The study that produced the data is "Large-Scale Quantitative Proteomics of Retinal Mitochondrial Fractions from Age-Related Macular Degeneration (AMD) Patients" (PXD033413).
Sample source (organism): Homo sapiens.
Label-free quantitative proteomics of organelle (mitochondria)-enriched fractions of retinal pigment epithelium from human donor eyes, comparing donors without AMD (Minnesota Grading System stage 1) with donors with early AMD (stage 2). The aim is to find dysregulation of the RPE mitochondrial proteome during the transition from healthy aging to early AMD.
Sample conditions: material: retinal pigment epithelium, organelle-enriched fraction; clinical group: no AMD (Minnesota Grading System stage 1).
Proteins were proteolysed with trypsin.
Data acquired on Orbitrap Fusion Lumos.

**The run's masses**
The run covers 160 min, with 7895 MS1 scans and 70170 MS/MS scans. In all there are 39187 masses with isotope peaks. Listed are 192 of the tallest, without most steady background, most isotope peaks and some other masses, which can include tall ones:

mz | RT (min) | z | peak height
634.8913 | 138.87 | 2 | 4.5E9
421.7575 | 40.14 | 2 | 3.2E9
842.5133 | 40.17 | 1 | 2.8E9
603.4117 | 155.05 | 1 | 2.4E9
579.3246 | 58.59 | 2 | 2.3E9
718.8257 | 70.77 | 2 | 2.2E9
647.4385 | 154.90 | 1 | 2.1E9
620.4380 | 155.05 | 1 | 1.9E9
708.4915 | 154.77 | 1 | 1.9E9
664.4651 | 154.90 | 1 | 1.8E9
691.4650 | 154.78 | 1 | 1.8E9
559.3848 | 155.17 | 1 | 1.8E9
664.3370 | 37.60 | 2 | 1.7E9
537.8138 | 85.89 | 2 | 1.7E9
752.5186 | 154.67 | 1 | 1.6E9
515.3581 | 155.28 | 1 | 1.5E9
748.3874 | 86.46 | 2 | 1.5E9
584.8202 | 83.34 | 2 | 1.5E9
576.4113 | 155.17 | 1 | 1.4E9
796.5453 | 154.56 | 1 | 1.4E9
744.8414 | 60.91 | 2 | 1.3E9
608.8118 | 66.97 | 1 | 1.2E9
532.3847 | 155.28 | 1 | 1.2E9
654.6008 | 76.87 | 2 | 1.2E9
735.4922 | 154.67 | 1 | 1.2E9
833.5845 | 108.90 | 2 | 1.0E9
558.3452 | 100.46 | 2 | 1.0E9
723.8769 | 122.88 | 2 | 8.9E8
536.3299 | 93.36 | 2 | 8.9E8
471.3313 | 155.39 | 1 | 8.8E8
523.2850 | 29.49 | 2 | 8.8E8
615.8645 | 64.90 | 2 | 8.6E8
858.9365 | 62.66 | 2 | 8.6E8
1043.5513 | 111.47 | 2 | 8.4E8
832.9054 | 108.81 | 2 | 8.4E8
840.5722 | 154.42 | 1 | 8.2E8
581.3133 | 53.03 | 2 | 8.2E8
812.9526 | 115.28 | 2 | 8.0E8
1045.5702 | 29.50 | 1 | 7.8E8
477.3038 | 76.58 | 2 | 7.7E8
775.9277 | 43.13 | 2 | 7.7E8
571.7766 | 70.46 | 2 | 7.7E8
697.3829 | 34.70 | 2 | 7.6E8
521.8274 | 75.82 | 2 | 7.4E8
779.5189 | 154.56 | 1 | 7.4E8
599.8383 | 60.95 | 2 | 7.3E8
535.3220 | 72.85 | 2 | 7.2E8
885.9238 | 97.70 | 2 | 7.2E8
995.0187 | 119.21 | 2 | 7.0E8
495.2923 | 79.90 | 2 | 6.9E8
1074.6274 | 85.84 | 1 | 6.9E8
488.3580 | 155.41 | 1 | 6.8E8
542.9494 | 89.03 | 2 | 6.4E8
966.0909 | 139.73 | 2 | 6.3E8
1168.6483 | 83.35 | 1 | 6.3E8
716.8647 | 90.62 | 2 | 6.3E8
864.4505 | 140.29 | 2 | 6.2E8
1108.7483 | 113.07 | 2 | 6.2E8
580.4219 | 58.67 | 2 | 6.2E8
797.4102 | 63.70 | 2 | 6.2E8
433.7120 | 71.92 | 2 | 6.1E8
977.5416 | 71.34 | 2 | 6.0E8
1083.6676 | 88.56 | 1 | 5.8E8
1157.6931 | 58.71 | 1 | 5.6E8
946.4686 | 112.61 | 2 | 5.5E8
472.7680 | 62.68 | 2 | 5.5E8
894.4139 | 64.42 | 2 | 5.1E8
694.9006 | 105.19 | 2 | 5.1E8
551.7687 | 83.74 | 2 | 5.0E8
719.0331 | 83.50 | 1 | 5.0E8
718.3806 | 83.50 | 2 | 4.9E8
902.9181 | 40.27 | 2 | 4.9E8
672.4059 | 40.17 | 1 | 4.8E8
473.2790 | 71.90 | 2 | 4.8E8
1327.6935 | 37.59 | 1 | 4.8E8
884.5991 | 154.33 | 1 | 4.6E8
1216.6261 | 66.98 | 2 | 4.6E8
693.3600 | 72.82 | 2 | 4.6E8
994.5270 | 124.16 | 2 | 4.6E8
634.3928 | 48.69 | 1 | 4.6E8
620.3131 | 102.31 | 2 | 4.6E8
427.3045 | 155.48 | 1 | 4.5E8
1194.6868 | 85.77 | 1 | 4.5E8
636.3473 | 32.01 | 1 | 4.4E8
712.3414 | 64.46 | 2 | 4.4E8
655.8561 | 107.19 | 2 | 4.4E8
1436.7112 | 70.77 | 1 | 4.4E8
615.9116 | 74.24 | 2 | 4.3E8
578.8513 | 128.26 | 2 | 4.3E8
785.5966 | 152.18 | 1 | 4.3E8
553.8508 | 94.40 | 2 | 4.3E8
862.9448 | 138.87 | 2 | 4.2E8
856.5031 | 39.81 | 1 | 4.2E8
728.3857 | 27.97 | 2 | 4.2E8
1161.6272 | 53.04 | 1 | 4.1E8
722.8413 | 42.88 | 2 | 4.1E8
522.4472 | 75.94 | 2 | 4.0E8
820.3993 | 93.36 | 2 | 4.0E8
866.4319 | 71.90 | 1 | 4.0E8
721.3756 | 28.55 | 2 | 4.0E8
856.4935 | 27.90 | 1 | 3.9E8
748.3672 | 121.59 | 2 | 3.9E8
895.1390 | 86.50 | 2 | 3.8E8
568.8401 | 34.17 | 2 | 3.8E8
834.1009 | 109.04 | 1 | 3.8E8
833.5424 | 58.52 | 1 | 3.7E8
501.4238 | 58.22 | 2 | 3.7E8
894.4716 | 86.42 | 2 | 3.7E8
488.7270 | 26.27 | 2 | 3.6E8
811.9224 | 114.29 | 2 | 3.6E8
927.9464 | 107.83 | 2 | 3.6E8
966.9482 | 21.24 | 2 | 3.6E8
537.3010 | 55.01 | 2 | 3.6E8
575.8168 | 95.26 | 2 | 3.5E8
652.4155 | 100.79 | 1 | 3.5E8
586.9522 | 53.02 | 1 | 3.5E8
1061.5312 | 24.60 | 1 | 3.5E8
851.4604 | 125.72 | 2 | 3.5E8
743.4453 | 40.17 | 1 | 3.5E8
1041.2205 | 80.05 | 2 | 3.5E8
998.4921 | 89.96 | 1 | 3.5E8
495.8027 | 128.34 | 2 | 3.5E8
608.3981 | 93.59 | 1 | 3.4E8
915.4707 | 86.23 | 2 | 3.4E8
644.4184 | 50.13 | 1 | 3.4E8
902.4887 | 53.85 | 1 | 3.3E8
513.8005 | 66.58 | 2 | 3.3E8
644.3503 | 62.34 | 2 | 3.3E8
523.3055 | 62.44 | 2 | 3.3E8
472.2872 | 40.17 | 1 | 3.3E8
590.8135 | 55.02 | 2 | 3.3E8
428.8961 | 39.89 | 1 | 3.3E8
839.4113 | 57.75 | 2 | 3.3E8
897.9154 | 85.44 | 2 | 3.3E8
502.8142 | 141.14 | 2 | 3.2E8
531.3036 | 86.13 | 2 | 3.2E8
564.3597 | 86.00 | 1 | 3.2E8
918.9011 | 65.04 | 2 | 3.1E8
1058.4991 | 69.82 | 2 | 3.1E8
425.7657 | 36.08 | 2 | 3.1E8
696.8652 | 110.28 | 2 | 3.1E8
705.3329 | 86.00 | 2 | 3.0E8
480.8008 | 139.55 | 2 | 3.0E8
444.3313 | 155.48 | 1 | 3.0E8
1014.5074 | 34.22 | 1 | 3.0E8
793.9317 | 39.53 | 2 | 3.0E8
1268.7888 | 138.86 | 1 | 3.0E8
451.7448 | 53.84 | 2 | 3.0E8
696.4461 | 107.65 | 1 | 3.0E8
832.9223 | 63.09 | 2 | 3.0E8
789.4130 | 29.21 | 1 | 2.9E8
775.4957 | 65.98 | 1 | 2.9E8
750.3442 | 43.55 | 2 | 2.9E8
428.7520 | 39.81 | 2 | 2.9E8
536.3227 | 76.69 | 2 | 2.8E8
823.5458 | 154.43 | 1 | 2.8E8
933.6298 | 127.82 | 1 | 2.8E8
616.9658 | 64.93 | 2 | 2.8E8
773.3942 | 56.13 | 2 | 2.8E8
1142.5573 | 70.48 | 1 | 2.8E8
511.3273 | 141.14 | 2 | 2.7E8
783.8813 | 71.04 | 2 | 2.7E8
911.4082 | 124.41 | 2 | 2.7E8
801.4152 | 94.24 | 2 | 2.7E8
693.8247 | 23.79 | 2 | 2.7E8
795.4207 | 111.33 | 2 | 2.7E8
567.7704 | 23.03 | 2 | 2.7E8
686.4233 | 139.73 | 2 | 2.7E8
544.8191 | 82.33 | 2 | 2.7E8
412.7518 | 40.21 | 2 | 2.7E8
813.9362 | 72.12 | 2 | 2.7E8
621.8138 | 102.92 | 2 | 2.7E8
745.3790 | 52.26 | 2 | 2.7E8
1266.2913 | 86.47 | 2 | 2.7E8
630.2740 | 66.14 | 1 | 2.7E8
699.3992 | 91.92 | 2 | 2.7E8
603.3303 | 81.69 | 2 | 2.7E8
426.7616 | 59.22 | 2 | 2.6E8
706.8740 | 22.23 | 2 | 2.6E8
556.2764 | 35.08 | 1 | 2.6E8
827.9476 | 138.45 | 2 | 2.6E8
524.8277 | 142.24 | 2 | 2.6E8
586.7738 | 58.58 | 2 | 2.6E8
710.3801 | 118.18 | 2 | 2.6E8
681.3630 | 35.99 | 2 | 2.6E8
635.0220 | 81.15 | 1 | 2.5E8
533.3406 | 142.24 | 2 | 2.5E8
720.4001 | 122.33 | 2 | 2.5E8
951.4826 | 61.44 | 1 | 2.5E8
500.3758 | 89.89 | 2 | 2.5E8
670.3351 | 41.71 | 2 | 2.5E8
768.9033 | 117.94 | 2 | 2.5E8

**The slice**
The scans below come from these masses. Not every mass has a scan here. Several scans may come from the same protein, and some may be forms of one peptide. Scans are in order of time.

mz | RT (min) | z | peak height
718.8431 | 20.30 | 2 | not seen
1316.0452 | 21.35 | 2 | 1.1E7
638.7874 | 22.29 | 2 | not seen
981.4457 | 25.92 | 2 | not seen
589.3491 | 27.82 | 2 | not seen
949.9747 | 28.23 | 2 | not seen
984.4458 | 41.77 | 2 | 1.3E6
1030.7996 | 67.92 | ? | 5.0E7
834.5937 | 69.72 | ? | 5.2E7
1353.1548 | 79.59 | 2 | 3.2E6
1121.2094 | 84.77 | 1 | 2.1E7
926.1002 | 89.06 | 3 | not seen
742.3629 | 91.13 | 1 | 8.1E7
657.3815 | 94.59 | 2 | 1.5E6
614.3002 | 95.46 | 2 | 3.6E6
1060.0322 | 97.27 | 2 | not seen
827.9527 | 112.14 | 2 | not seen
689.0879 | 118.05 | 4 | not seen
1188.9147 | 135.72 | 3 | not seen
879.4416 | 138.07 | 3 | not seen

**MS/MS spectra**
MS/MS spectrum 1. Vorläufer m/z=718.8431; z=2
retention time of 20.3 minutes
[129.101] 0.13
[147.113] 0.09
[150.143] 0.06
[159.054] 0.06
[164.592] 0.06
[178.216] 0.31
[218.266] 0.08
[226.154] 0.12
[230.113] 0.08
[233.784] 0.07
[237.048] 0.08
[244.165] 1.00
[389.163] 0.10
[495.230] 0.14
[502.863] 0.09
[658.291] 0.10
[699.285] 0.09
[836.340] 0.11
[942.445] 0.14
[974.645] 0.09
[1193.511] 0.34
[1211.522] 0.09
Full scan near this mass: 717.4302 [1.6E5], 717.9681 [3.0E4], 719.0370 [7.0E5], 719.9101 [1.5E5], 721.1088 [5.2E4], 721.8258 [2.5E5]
Possible identities:
* TQQHYYEKDPK - confident
Source protein: Glycogen phosphorylase, muscle form (PYGM, P11217)
Fragment assignments: 129.10: y1-H2O; 147.11: y1; 226.15: y2-H2O; 230.11: b2; 244.17: y2; 495.23: b4; 658.29: b5; 942.45: y7; 1193.51: b9

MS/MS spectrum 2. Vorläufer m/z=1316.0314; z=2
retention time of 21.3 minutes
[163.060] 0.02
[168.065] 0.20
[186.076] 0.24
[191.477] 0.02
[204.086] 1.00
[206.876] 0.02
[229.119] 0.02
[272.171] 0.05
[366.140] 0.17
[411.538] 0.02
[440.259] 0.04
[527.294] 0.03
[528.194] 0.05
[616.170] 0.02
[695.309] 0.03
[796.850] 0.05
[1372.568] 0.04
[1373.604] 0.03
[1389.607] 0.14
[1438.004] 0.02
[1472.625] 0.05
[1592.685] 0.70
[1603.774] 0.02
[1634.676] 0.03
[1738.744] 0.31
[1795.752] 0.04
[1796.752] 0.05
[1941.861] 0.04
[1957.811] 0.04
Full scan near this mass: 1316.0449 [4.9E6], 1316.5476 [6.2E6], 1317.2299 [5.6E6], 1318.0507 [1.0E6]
Possible identities:
* VESGEN(+1241.45)C(+57.02)SSPAPR - probable
Source protein: Inositol 1,4,5-trisphosphate-gated calcium channel ITPR1 (ITPR1, Q14643)
Fragment assignments: 168.07: HexNAc-2H2O oxonium; 186.08: HexNAc-H2O oxonium; 204.09: HexNAc oxonium; 229.12: b2; 272.17: y2; 366.14: HexHexNAc oxonium; 440.26: y4; 527.29: y5; 528.19: Hex2HexNAc oxonium; 695.31: Y0^2; 796.85: Y1^2; 1389.61: Y0; 1592.69: Y1; 1738.74: Y1+Fuc; 1795.75: Y2; 1796.75: Y2 isotope; 1941.86: Y2+Fuc; 1957.81: Y3

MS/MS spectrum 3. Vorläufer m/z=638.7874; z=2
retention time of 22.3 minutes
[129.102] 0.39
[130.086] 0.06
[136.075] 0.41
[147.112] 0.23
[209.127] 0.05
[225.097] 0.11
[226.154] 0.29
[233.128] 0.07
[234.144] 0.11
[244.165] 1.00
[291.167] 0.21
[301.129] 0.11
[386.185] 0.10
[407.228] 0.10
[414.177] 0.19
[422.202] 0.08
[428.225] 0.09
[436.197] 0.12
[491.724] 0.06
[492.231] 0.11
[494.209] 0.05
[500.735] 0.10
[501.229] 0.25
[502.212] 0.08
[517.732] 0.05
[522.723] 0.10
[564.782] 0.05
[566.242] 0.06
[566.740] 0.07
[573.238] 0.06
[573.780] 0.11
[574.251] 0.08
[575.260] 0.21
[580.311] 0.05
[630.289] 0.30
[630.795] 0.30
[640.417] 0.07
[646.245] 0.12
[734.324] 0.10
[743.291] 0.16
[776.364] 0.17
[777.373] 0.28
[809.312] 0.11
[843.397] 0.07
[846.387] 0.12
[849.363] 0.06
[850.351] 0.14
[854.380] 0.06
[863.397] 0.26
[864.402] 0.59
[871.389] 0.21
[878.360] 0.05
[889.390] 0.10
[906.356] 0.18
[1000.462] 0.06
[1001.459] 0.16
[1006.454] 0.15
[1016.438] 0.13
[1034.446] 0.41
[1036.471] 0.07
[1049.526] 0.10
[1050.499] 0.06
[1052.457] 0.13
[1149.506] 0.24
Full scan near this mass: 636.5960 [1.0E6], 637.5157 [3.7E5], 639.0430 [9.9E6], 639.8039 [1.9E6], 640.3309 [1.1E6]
Possible identities:
* (+42.01)-AYHSGYGAHGSK - confident
Source protein: Protein YIF1A (YIF1A, O95070)
Fragment assignments: 129.10: y1-H2O; 130.09: y1-NH3; 136.08: immonium Y; 147.11: y1; 234.14: y2; 291.17: y3; 386.19: a3; 414.18: b3; 428.23: y4; 491.72: y10-H2O^2; 500.74: y10^2; 776.36: y8; 846.39: y9-NH3; 849.36: b8; 863.40: y9; 1000.46: y10

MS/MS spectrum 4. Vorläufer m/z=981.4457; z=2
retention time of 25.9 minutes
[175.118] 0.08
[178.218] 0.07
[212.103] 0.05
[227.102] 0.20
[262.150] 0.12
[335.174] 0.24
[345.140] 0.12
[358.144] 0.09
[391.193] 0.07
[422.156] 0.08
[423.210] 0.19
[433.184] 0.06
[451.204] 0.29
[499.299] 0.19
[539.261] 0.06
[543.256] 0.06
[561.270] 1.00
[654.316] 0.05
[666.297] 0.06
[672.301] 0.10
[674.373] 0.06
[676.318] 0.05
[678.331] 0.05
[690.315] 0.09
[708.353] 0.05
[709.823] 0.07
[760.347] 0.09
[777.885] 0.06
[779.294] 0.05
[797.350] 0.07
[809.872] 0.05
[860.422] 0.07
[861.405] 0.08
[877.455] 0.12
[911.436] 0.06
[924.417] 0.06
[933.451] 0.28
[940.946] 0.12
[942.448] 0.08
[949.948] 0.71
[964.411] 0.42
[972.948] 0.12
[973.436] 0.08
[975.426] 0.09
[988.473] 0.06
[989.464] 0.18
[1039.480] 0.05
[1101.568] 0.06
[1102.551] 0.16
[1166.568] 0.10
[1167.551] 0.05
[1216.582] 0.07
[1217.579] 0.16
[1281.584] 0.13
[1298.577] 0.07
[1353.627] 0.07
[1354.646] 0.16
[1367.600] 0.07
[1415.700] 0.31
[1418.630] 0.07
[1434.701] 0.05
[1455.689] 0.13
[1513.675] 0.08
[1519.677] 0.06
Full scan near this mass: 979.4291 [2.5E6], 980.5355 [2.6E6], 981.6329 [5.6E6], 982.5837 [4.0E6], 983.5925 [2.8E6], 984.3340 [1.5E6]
Possible identities:
* GTADVTHDLQEM(+15.99)KEESR - probable
Source protein: Solute carrier family 2, facilitated glucose transporter member 1 (SLC2A1, P11166)
Fragment assignments: 175.12: y1; 212.10: b3-H2O; 262.15: y2; 345.14: b4; 391.19: y3; 988.47: y8-CH4SO; 1216.58: y10-CH4SO

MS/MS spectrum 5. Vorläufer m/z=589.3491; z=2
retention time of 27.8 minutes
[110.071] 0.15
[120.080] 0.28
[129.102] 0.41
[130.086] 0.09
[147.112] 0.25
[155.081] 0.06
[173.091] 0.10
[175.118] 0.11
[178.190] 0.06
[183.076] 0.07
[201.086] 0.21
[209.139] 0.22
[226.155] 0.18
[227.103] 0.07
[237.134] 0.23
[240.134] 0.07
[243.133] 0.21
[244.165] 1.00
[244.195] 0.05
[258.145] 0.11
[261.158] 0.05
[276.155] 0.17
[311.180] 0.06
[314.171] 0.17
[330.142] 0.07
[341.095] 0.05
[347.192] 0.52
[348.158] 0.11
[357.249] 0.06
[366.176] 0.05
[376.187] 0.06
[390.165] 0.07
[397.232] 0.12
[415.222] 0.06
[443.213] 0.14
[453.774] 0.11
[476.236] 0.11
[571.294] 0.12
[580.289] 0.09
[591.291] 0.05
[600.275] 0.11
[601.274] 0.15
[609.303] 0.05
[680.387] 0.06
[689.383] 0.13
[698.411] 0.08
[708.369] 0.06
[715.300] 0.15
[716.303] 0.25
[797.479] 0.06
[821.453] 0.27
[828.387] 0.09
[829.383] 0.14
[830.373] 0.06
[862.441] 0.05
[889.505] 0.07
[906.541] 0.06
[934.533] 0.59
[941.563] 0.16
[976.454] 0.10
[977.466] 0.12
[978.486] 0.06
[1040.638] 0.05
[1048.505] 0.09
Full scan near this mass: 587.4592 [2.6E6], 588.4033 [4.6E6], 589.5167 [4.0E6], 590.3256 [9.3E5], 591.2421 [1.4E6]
Possible identities:
* HVEKDVLIPK - confident
Source protein: COX assembly mitochondrial protein homolog (CMC1, Q7Z7K0)
Fragment assignments: 110.07: immonium H; 129.10: y1-H2O; 130.09: y1-NH3; 147.11: y1; 209.14: a2; 226.16: y2-H2O; 237.13: b2; 244.17: y2; 357.25: y3; 366.18: b3; 591.29: b5-H2O; 609.30: b5; 708.37: b6; 821.45: b7; 906.54: a8; 934.53: b8; 941.56: y8; 1040.64: y9

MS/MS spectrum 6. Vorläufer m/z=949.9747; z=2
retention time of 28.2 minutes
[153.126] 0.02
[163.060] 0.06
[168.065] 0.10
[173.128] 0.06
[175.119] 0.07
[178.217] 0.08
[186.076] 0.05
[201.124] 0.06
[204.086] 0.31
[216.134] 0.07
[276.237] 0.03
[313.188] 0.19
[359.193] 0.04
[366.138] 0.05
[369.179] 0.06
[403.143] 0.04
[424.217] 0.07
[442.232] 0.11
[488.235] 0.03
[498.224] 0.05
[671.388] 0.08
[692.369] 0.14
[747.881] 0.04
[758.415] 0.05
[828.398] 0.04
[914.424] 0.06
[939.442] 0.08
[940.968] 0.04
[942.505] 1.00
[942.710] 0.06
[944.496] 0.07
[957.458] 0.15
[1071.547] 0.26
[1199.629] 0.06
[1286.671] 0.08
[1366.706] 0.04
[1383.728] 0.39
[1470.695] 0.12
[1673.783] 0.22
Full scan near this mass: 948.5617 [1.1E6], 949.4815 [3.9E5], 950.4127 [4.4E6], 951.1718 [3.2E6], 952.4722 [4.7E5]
Possible identities:
* LGSEEPSKEPSSPSAQLR - probable
Source protein: Rab effector MyRIP (MYRIP, Q8NFW9)
Fragment assignments: 175.12: y1; 216.13: internal SK; 313.19: internal PSK; 369.18: b4-H2O; 442.23: internal EPSK; 498.22: b5-H2O; 671.39: y6; 692.37: y13^2; 747.88: y14-H2O^2; 758.42: y7; 828.40: b8; 939.44: b9-H2O; 940.97: parent-H2O^2; 942.51: y9; 957.46: b9; 1071.55: y10; 1199.63: y11; 1286.67: y12; 1366.71: y13-NH3; 1383.73: y13

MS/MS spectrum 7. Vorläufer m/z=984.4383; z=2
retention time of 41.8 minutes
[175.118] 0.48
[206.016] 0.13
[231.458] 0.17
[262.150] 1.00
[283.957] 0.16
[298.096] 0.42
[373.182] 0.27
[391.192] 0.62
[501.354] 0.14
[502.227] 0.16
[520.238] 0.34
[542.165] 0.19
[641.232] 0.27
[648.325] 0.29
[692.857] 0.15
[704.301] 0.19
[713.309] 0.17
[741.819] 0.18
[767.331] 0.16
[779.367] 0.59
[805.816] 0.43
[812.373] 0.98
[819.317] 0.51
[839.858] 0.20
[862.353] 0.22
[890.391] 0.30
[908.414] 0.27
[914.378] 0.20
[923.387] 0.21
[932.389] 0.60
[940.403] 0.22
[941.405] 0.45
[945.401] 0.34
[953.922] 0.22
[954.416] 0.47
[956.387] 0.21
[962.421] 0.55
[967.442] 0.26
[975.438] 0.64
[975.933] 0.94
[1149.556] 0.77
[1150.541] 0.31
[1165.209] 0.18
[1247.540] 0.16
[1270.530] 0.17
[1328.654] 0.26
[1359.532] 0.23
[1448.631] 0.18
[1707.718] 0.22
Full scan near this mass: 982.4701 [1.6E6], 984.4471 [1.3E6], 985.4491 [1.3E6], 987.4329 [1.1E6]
Compared with scan 4, this peptide measures about 5.99 Da heavier. The peaks in common include scan 4's y1, y2 and y3.
Possible identities:
* GTADVTHDLQEMKEESR, carrying a sodium ion in place of a proton (+21.982 Da) at an undetermined site - probable
Source protein: Solute carrier family 2, facilitated glucose transporter member 1 (SLC2A1, P11166)
Fragment assignments: 175.12: y1; 262.15: y2; 373.18: y3-H2O; 391.19: y3; 502.23: y4-H2O; 520.24: y4; 648.33: y5; 704.30: b7; 779.37: y6; 819.32: b8; 890.39: y7-H2O; 908.41: y7; 975.44: parent-H2O^2; 975.93: parent-NH3^2; 1149.56: y9; 1247.54: y10-NH3; 1448.63: b13

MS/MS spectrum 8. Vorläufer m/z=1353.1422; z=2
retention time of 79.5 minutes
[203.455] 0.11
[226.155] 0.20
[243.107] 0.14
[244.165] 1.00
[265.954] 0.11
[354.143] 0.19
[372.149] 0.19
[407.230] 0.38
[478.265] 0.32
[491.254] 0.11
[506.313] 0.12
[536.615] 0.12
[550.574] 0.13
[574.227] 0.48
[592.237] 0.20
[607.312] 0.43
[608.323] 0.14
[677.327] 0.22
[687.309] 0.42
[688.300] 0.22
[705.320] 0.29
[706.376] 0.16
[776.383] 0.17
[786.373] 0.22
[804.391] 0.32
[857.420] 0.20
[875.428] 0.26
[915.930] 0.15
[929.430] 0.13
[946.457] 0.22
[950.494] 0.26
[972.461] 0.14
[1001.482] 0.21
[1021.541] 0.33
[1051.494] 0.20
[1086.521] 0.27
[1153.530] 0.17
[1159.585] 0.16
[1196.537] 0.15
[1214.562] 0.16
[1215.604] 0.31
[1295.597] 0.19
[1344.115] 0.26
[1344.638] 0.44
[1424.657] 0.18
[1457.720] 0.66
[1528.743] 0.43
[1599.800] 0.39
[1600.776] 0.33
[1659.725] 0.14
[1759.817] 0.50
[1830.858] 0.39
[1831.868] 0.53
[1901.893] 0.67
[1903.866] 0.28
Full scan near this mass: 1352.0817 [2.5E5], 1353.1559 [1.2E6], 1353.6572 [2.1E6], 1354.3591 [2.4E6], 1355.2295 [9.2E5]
Possible identities:
* EGGQYGLVAAC(+57.02)AAGGQGHAMIVEAYPK - confident
Source protein: Trifunctional enzyme subunit beta, mitochondrial (HADHB, P55084)
Fragment assignments: 226.16: y2-H2O; 243.11: internal GGQ; 244.17: y2; 354.14: b4-H2O; 372.15: b4; 407.23: y3; 478.27: y4; 574.23: b6-H2O; 592.24: b6; 607.31: y5; 677.33: a7; 687.31: b7-H2O; 688.30: b7-NH3; 705.32: b7; 706.38: y6; 786.37: b8-H2O; 804.39: b8; 857.42: b9-H2O; 875.43: b9; 915.93: y18^2; 929.43: b10-NH3; 946.46: b10; 950.49: y8; 1021.54: y9; 1215.60: y11; 1344.12: parent-H2O^2; 1344.64: parent-NH3^2; 1457.72: y14; 1528.74: y15; 1599.80: y16; 1759.82: y17; 1830.86: y18; 1831.87: y18 isotope; 1901.89: y19

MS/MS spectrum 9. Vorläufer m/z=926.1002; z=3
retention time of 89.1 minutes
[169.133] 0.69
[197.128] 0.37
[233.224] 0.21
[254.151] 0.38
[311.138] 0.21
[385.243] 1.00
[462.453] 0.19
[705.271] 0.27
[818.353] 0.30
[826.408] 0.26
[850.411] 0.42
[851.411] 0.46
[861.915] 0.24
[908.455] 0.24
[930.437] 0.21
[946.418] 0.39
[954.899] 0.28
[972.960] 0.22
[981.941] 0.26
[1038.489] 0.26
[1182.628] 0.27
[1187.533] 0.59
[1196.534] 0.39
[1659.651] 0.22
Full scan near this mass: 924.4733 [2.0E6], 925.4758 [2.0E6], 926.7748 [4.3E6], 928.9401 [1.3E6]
Possible identities:
* ESGYMHIQC(+57.02)TKPDTVGSALNDSPVGL - possible
Source protein: Epoxide hydrolase 1 (EPHX1, P07099), if the peptide is right
Fragment assignments: 169.13: internal PV-CO; 197.13: internal PV; 254.15: internal PVG; 385.24: y4; 705.27: b6; 818.35: b7; 946.42: b8; 981.94: b18^2; 1038.49: b19^2; 1187.53: b22-H2O^2; 1196.53: b22^2

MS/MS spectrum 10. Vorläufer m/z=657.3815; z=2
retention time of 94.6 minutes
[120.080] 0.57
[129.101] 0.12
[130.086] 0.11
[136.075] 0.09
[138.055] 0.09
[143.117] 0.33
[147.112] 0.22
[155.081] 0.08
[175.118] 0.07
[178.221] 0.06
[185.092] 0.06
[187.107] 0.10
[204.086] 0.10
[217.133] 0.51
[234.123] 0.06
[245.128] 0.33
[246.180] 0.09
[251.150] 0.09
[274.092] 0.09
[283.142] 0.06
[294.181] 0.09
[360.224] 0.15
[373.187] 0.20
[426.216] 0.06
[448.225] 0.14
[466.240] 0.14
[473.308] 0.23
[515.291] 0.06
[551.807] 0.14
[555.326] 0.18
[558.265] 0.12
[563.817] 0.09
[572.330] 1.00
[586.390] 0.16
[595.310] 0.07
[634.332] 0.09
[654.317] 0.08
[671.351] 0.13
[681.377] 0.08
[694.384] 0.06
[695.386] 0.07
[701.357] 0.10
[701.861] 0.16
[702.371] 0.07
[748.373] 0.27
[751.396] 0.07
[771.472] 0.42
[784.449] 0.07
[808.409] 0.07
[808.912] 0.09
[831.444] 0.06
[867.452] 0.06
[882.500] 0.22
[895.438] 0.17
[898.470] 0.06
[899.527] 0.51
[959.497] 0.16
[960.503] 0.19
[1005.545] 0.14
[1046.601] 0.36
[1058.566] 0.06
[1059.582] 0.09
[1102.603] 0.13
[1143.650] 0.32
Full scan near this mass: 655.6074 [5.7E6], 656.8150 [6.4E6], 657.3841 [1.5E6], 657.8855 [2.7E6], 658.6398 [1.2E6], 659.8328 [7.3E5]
Possible identities:
* AVPFQNAILNVK - confident
Source protein: ADP-ribosylation factor-like protein 15 (ARL15, Q9NXU5)
Fragment assignments: 120.08: immonium F; 129.10: y1-H2O; 130.09: y1-NH3; 143.12: a2; 147.11: y1; 217.13: internal PF-CO; 245.13: internal PF; 246.18: y2; 360.22: y3; 373.19: internal PFQ; 473.31: y4; 515.29: y9-NH3^2; 558.27: internal PFQNA; 563.82: y10-NH3^2; 572.33: y10^2; 586.39: y5; 671.35: internal PFQNAI; 771.47: y7; 882.50: y8-NH3; 899.53: y8; 1046.60: y9; 1143.65: y10

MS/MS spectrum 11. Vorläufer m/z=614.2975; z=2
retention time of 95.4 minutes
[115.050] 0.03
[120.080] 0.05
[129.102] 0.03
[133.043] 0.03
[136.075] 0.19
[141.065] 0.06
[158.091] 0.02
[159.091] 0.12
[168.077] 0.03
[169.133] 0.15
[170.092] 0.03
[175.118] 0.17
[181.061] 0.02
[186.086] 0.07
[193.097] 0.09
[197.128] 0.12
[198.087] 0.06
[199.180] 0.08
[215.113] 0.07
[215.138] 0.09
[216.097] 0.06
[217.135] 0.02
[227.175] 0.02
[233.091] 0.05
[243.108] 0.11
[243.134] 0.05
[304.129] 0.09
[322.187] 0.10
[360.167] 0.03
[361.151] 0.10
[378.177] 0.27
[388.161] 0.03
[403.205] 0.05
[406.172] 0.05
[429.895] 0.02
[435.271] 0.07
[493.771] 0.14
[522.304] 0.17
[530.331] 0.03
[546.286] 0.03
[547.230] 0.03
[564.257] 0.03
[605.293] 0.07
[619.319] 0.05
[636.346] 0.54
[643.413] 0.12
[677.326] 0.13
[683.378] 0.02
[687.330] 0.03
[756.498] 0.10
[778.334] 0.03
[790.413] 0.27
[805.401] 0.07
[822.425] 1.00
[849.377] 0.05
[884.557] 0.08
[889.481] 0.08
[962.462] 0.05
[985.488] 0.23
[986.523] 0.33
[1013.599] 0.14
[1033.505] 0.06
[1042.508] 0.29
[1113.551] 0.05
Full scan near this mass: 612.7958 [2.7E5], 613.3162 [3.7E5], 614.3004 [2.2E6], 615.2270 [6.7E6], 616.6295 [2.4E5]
Possible identities:
* GGAGYWNSLFR - confident
Source protein: Inositol 1,4,5-trisphosphate-gated calcium channel ITPR1 (ITPR1, Q14643)
Fragment assignments: 115.05: b2; 120.08: immonium F; 136.08: immonium Y; 158.09: a3; 159.09: immonium W; 168.08: b3-H2O; 175.12: y1; 186.09: b3; 215.11: a4; 243.11: b4; 322.19: y2; 378.18: a5; 388.16: b5-H2O; 403.21: y6-NH3^2; 406.17: b5; 435.27: y3; 522.30: y4; 605.29: parent-H2O^2; 619.32: y5-NH3; 636.35: y5; 805.40: y6-NH3; 822.43: y6; 985.49: y7; 1042.51: y8; 1113.55: y9
Likely also present: LEPVIMELER/2 at m/z 614.83, with 243.13: b2; 546.29: y4; 677.33: y5; 683.38: b6; 790.41: y6; 889.48: y7

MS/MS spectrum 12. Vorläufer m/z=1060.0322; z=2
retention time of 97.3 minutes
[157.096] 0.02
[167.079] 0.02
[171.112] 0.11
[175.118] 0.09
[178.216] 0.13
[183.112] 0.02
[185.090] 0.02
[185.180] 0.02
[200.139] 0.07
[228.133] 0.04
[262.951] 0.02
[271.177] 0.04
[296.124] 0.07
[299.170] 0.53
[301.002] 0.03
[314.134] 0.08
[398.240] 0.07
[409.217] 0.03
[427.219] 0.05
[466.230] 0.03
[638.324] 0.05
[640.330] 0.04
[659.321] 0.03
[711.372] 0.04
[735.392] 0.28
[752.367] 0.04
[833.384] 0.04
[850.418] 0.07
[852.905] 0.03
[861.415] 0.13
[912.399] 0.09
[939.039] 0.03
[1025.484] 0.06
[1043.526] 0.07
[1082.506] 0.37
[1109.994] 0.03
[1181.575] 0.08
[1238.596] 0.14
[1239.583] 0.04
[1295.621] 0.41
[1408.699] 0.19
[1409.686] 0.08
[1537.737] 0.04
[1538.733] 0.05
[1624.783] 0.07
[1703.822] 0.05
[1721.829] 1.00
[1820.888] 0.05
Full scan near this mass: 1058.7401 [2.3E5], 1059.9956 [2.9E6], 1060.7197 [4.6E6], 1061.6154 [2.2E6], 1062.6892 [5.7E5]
Possible identities:
* GLQVPSELGGVGLC(+57.02)NTQYAR - confident
Source protein: Very long-chain specific acyl-CoA dehydrogenase, mitochondrial (ACADVL, P49748)
Fragment assignments: 157.10: internal GV; 171.11: b2; 175.12: y1; 200.14: internal QV-CO; 228.13: internal QV; 271.18: a3; 296.12: internal PSE-H2O; 299.17: b3; 314.13: internal PSE; 398.24: b4; 409.22: y3; 427.22: internal PSEL; 638.32: y5; 711.37: b7; 752.37: y6; 852.91: y16-NH3^2; 861.42: y16^2; 912.40: y7; 1025.48: y8; 1082.51: y9; 1181.58: y10; 1238.60: y11; 1295.62: y12; 1408.70: y13; 1537.74: y14; 1538.73: y14 isotope; 1624.78: y15; 1703.82: y16-H2O; 1721.83: y16; 1820.89: y17

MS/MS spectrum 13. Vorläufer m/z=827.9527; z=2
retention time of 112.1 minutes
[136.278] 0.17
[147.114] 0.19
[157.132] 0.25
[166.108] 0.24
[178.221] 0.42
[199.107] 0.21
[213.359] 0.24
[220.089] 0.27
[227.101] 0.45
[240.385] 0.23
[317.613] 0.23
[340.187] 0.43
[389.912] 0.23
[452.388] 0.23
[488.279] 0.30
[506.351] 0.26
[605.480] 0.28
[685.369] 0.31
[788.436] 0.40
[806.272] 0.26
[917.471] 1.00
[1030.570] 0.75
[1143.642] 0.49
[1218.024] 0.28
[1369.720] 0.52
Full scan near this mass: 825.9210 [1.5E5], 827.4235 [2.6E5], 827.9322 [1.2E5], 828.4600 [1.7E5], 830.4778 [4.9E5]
Possible identities:
* LATPELLETAQALER - probable
Source protein: eEF1A lysine and N-terminal methyltransferase (METTL13, Q8N6R0)
Fragment assignments: 157.13: a2; 199.11: internal TP; 227.10: internal PE; 340.19: internal PEL; 488.28: y4; 685.37: y12^2; 788.44: y7; 917.47: y8; 1030.57: y9; 1143.64: y10; 1369.72: y12

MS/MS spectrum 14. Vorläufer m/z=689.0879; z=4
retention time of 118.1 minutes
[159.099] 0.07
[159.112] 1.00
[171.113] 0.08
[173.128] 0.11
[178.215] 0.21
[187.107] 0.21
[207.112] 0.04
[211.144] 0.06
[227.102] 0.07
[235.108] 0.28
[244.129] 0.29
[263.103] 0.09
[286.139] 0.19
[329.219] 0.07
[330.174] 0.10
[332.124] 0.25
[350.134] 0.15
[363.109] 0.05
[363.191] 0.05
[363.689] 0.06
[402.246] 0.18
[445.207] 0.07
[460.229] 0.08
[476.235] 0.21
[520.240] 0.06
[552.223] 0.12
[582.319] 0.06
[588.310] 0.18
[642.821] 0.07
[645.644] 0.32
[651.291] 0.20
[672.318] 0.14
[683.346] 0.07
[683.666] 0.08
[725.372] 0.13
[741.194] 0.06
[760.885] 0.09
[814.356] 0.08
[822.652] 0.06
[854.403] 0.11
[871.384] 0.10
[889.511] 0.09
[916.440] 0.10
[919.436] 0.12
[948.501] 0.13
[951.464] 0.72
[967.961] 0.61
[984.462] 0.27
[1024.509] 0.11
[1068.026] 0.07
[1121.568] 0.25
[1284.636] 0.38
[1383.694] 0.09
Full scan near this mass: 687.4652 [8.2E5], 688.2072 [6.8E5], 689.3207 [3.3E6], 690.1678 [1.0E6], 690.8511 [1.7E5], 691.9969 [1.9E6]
Possible identities:
* SVGLDFSLPGMEHVYGIPEHADNLR - confident
Source protein: Neutral alpha-glucosidase AB (GANAB, Q14697)
Fragment assignments: 159.11: a2; 171.11: internal GL; 187.11: b2; 207.11: internal FS-CO; 211.14: internal LP; 227.10: internal PE; 235.11: internal FS; 244.13: b3; 263.10: internal DF; 286.14: internal GLD; 332.12: internal DFS-H2O; 350.13: internal DFS; 363.19: y6^2; 402.25: y3; 476.24: y8^2; 552.22: internal PGMEH; 588.31: y5; 642.82: y11^2; 645.64: y17^3; 651.29: internal PGMEHV; 683.35: y18^3; 725.37: y6; 760.89: y13^2; 854.40: y7; 919.44: y16^2; 951.46: y8; 967.96: y17^2; 1024.51: y18^2; 1068.03: y19^2; 1121.57: y10; 1284.64: y11; 1383.69: y12

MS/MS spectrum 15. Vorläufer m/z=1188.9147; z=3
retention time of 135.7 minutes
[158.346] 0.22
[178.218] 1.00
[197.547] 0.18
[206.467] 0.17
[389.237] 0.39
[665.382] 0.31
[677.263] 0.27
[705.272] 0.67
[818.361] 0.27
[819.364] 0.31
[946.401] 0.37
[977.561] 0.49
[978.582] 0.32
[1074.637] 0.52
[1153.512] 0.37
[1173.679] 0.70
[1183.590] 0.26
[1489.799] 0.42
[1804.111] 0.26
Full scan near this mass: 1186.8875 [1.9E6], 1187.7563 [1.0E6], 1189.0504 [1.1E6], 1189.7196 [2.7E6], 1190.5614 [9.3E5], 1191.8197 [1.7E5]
Possible identities:
* ESGYMHIQC(+57.02)TKPDTVGSALNDSPVGLAAYILEK - probable
Source protein: Epoxide hydrolase 1 (EPHX1, P07099)
Fragment assignments: 389.24: y3; 665.38: y5; 946.40: b8; 977.56: y9; 1173.68: y11

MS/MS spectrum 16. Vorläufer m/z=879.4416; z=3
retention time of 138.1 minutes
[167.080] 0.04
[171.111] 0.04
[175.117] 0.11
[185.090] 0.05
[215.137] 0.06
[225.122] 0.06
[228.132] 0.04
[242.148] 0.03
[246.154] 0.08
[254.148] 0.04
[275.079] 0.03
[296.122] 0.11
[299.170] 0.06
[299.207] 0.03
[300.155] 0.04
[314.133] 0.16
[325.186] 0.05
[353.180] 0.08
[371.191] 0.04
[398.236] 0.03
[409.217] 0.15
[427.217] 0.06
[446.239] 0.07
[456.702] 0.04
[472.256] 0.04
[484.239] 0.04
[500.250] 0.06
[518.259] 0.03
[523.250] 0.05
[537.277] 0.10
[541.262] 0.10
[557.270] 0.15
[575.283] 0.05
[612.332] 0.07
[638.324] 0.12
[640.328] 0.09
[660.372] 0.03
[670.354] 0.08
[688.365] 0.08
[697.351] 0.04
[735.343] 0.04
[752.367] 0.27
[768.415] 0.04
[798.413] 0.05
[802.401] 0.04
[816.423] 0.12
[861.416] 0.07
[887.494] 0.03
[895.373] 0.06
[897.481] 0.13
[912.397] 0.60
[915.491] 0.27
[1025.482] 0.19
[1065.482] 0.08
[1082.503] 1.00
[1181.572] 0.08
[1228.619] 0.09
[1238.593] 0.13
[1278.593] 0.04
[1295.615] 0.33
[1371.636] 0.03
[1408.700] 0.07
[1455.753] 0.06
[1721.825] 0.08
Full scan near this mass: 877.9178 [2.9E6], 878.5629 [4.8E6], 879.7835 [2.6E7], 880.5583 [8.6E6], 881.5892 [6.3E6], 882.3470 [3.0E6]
Against scan 12, the neutral mass is about 517.25 Da heavier. Recurring here: scan 12's y8, y9, y10, y11, y12, y13, y16 and y16^2. Moved by the same mass: that scan's b2 to 688.37 (b7 here), b3 to 816.42 (b8 here), b4 to 915.49 (b9 here), b7 to 1228.62 (b12 here).
Possible identities:
* ELGAFGLQVPSELGGVGLC(+57.02)NTQYAR - confident
Source protein: Very long-chain specific acyl-CoA dehydrogenase, mitochondrial (ACADVL, P49748)
Fragment assignments: 167.08: internal PS-H2O; 171.11: internal LG; 175.12: y1; 185.09: internal PS; 215.14: a2; 225.12: b2-H2O; 228.13: internal QV; 242.15: internal LQ; 246.15: y2; 275.08: internal C(+57.02)N; 296.12: internal PSE-H2O; 299.17: internal GLQ; 300.16: b3; 314.13: internal PSE; 325.19: internal QVP; 353.18: b4-H2O; 371.19: b4; 398.24: internal GLQV; 409.22: y3; 427.22: internal PSEL; 446.24: internal FGLQ; 456.70: y7^2; 484.24: internal PSELG; 500.25: b5-H2O; 518.26: b5; 537.28: y4; 541.26: internal PSELGG; 557.27: b6-H2O; 575.28: b6; 638.32: y5; 660.37: a7; 670.35: b7-H2O; 688.37: b7; 735.34: y6-NH3; 752.37: y6; 798.41: b8-H2O; 816.42: b8; 861.42: y16^2; 887.49: a9; 895.37: y7-NH3; 897.48: b9-H2O; 912.40: y7; 915.49: b9; 1025.48: y8; 1065.48: y9-NH3; 1082.50: y9; 1181.57: y10; 1228.62: b12; 1238.59: y11; 1278.59: y12-NH3; 1295.62: y12; 1408.70: y13; 1455.75: b15; 1721.83: y16

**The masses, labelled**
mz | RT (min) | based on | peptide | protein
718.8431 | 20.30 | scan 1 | TQQHYYEKDPK | PYGM
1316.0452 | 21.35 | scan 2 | VESGEN(+1241.45)C(+57.02)SSPAPR | ITPR1
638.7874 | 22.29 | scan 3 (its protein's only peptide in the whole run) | (+42.01)-AYHSGYGAHGSK | YIF1A (rests on one peptide)
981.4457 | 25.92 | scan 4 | GTADVTHDLQEM(+15.99)KEESR | SLC2A1
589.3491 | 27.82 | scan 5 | HVEKDVLIPK | CMC1
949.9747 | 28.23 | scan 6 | LGSEEPSKEPSSPSAQLR | MYRIP
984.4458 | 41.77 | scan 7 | GTADVTHDLQEMKEESR + a sodium ion in place of a proton (+21.982 Da) (site open) | SLC2A1
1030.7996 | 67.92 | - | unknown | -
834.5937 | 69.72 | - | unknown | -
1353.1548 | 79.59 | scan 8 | EGGQYGLVAAC(+57.02)AAGGQGHAMIVEAYPK | HADHB
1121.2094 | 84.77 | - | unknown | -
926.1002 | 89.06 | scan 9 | ESGYMHIQC(+57.02)TKPDTVGSALNDSPVGL (uncertain) | EPHX1, if the peptide is right
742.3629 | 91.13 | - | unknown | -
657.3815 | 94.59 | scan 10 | AVPFQNAILNVK | ARL15
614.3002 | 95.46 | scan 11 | GGAGYWNSLFR | ITPR1
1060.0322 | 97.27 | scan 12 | GLQVPSELGGVGLC(+57.02)NTQYAR | ACADVL
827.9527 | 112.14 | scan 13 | LATPELLETAQALER | METTL13
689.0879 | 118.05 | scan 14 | SVGLDFSLPGMEHVYGIPEHADNLR | GANAB
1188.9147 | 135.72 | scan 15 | ESGYMHIQC(+57.02)TKPDTVGSALNDSPVGLAAYILEK | EPHX1
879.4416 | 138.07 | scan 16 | ELGAFGLQVPSELGGVGLC(+57.02)NTQYAR | ACADVL

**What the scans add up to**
- Scans 2 and 11: 2 peptides of Inositol 1,4,5-trisphosphate-gated calcium channel ITPR1 (ITPR1, Q14643). These scans cover residues 294-304 and 2507-2519 of its 2758 residues.
- Scans 12 and 16: 2 peptides of Very long-chain specific acyl-CoA dehydrogenase, mitochondrial (ACADVL, P49748). These scans cover residues 138-162 of its 655 residues.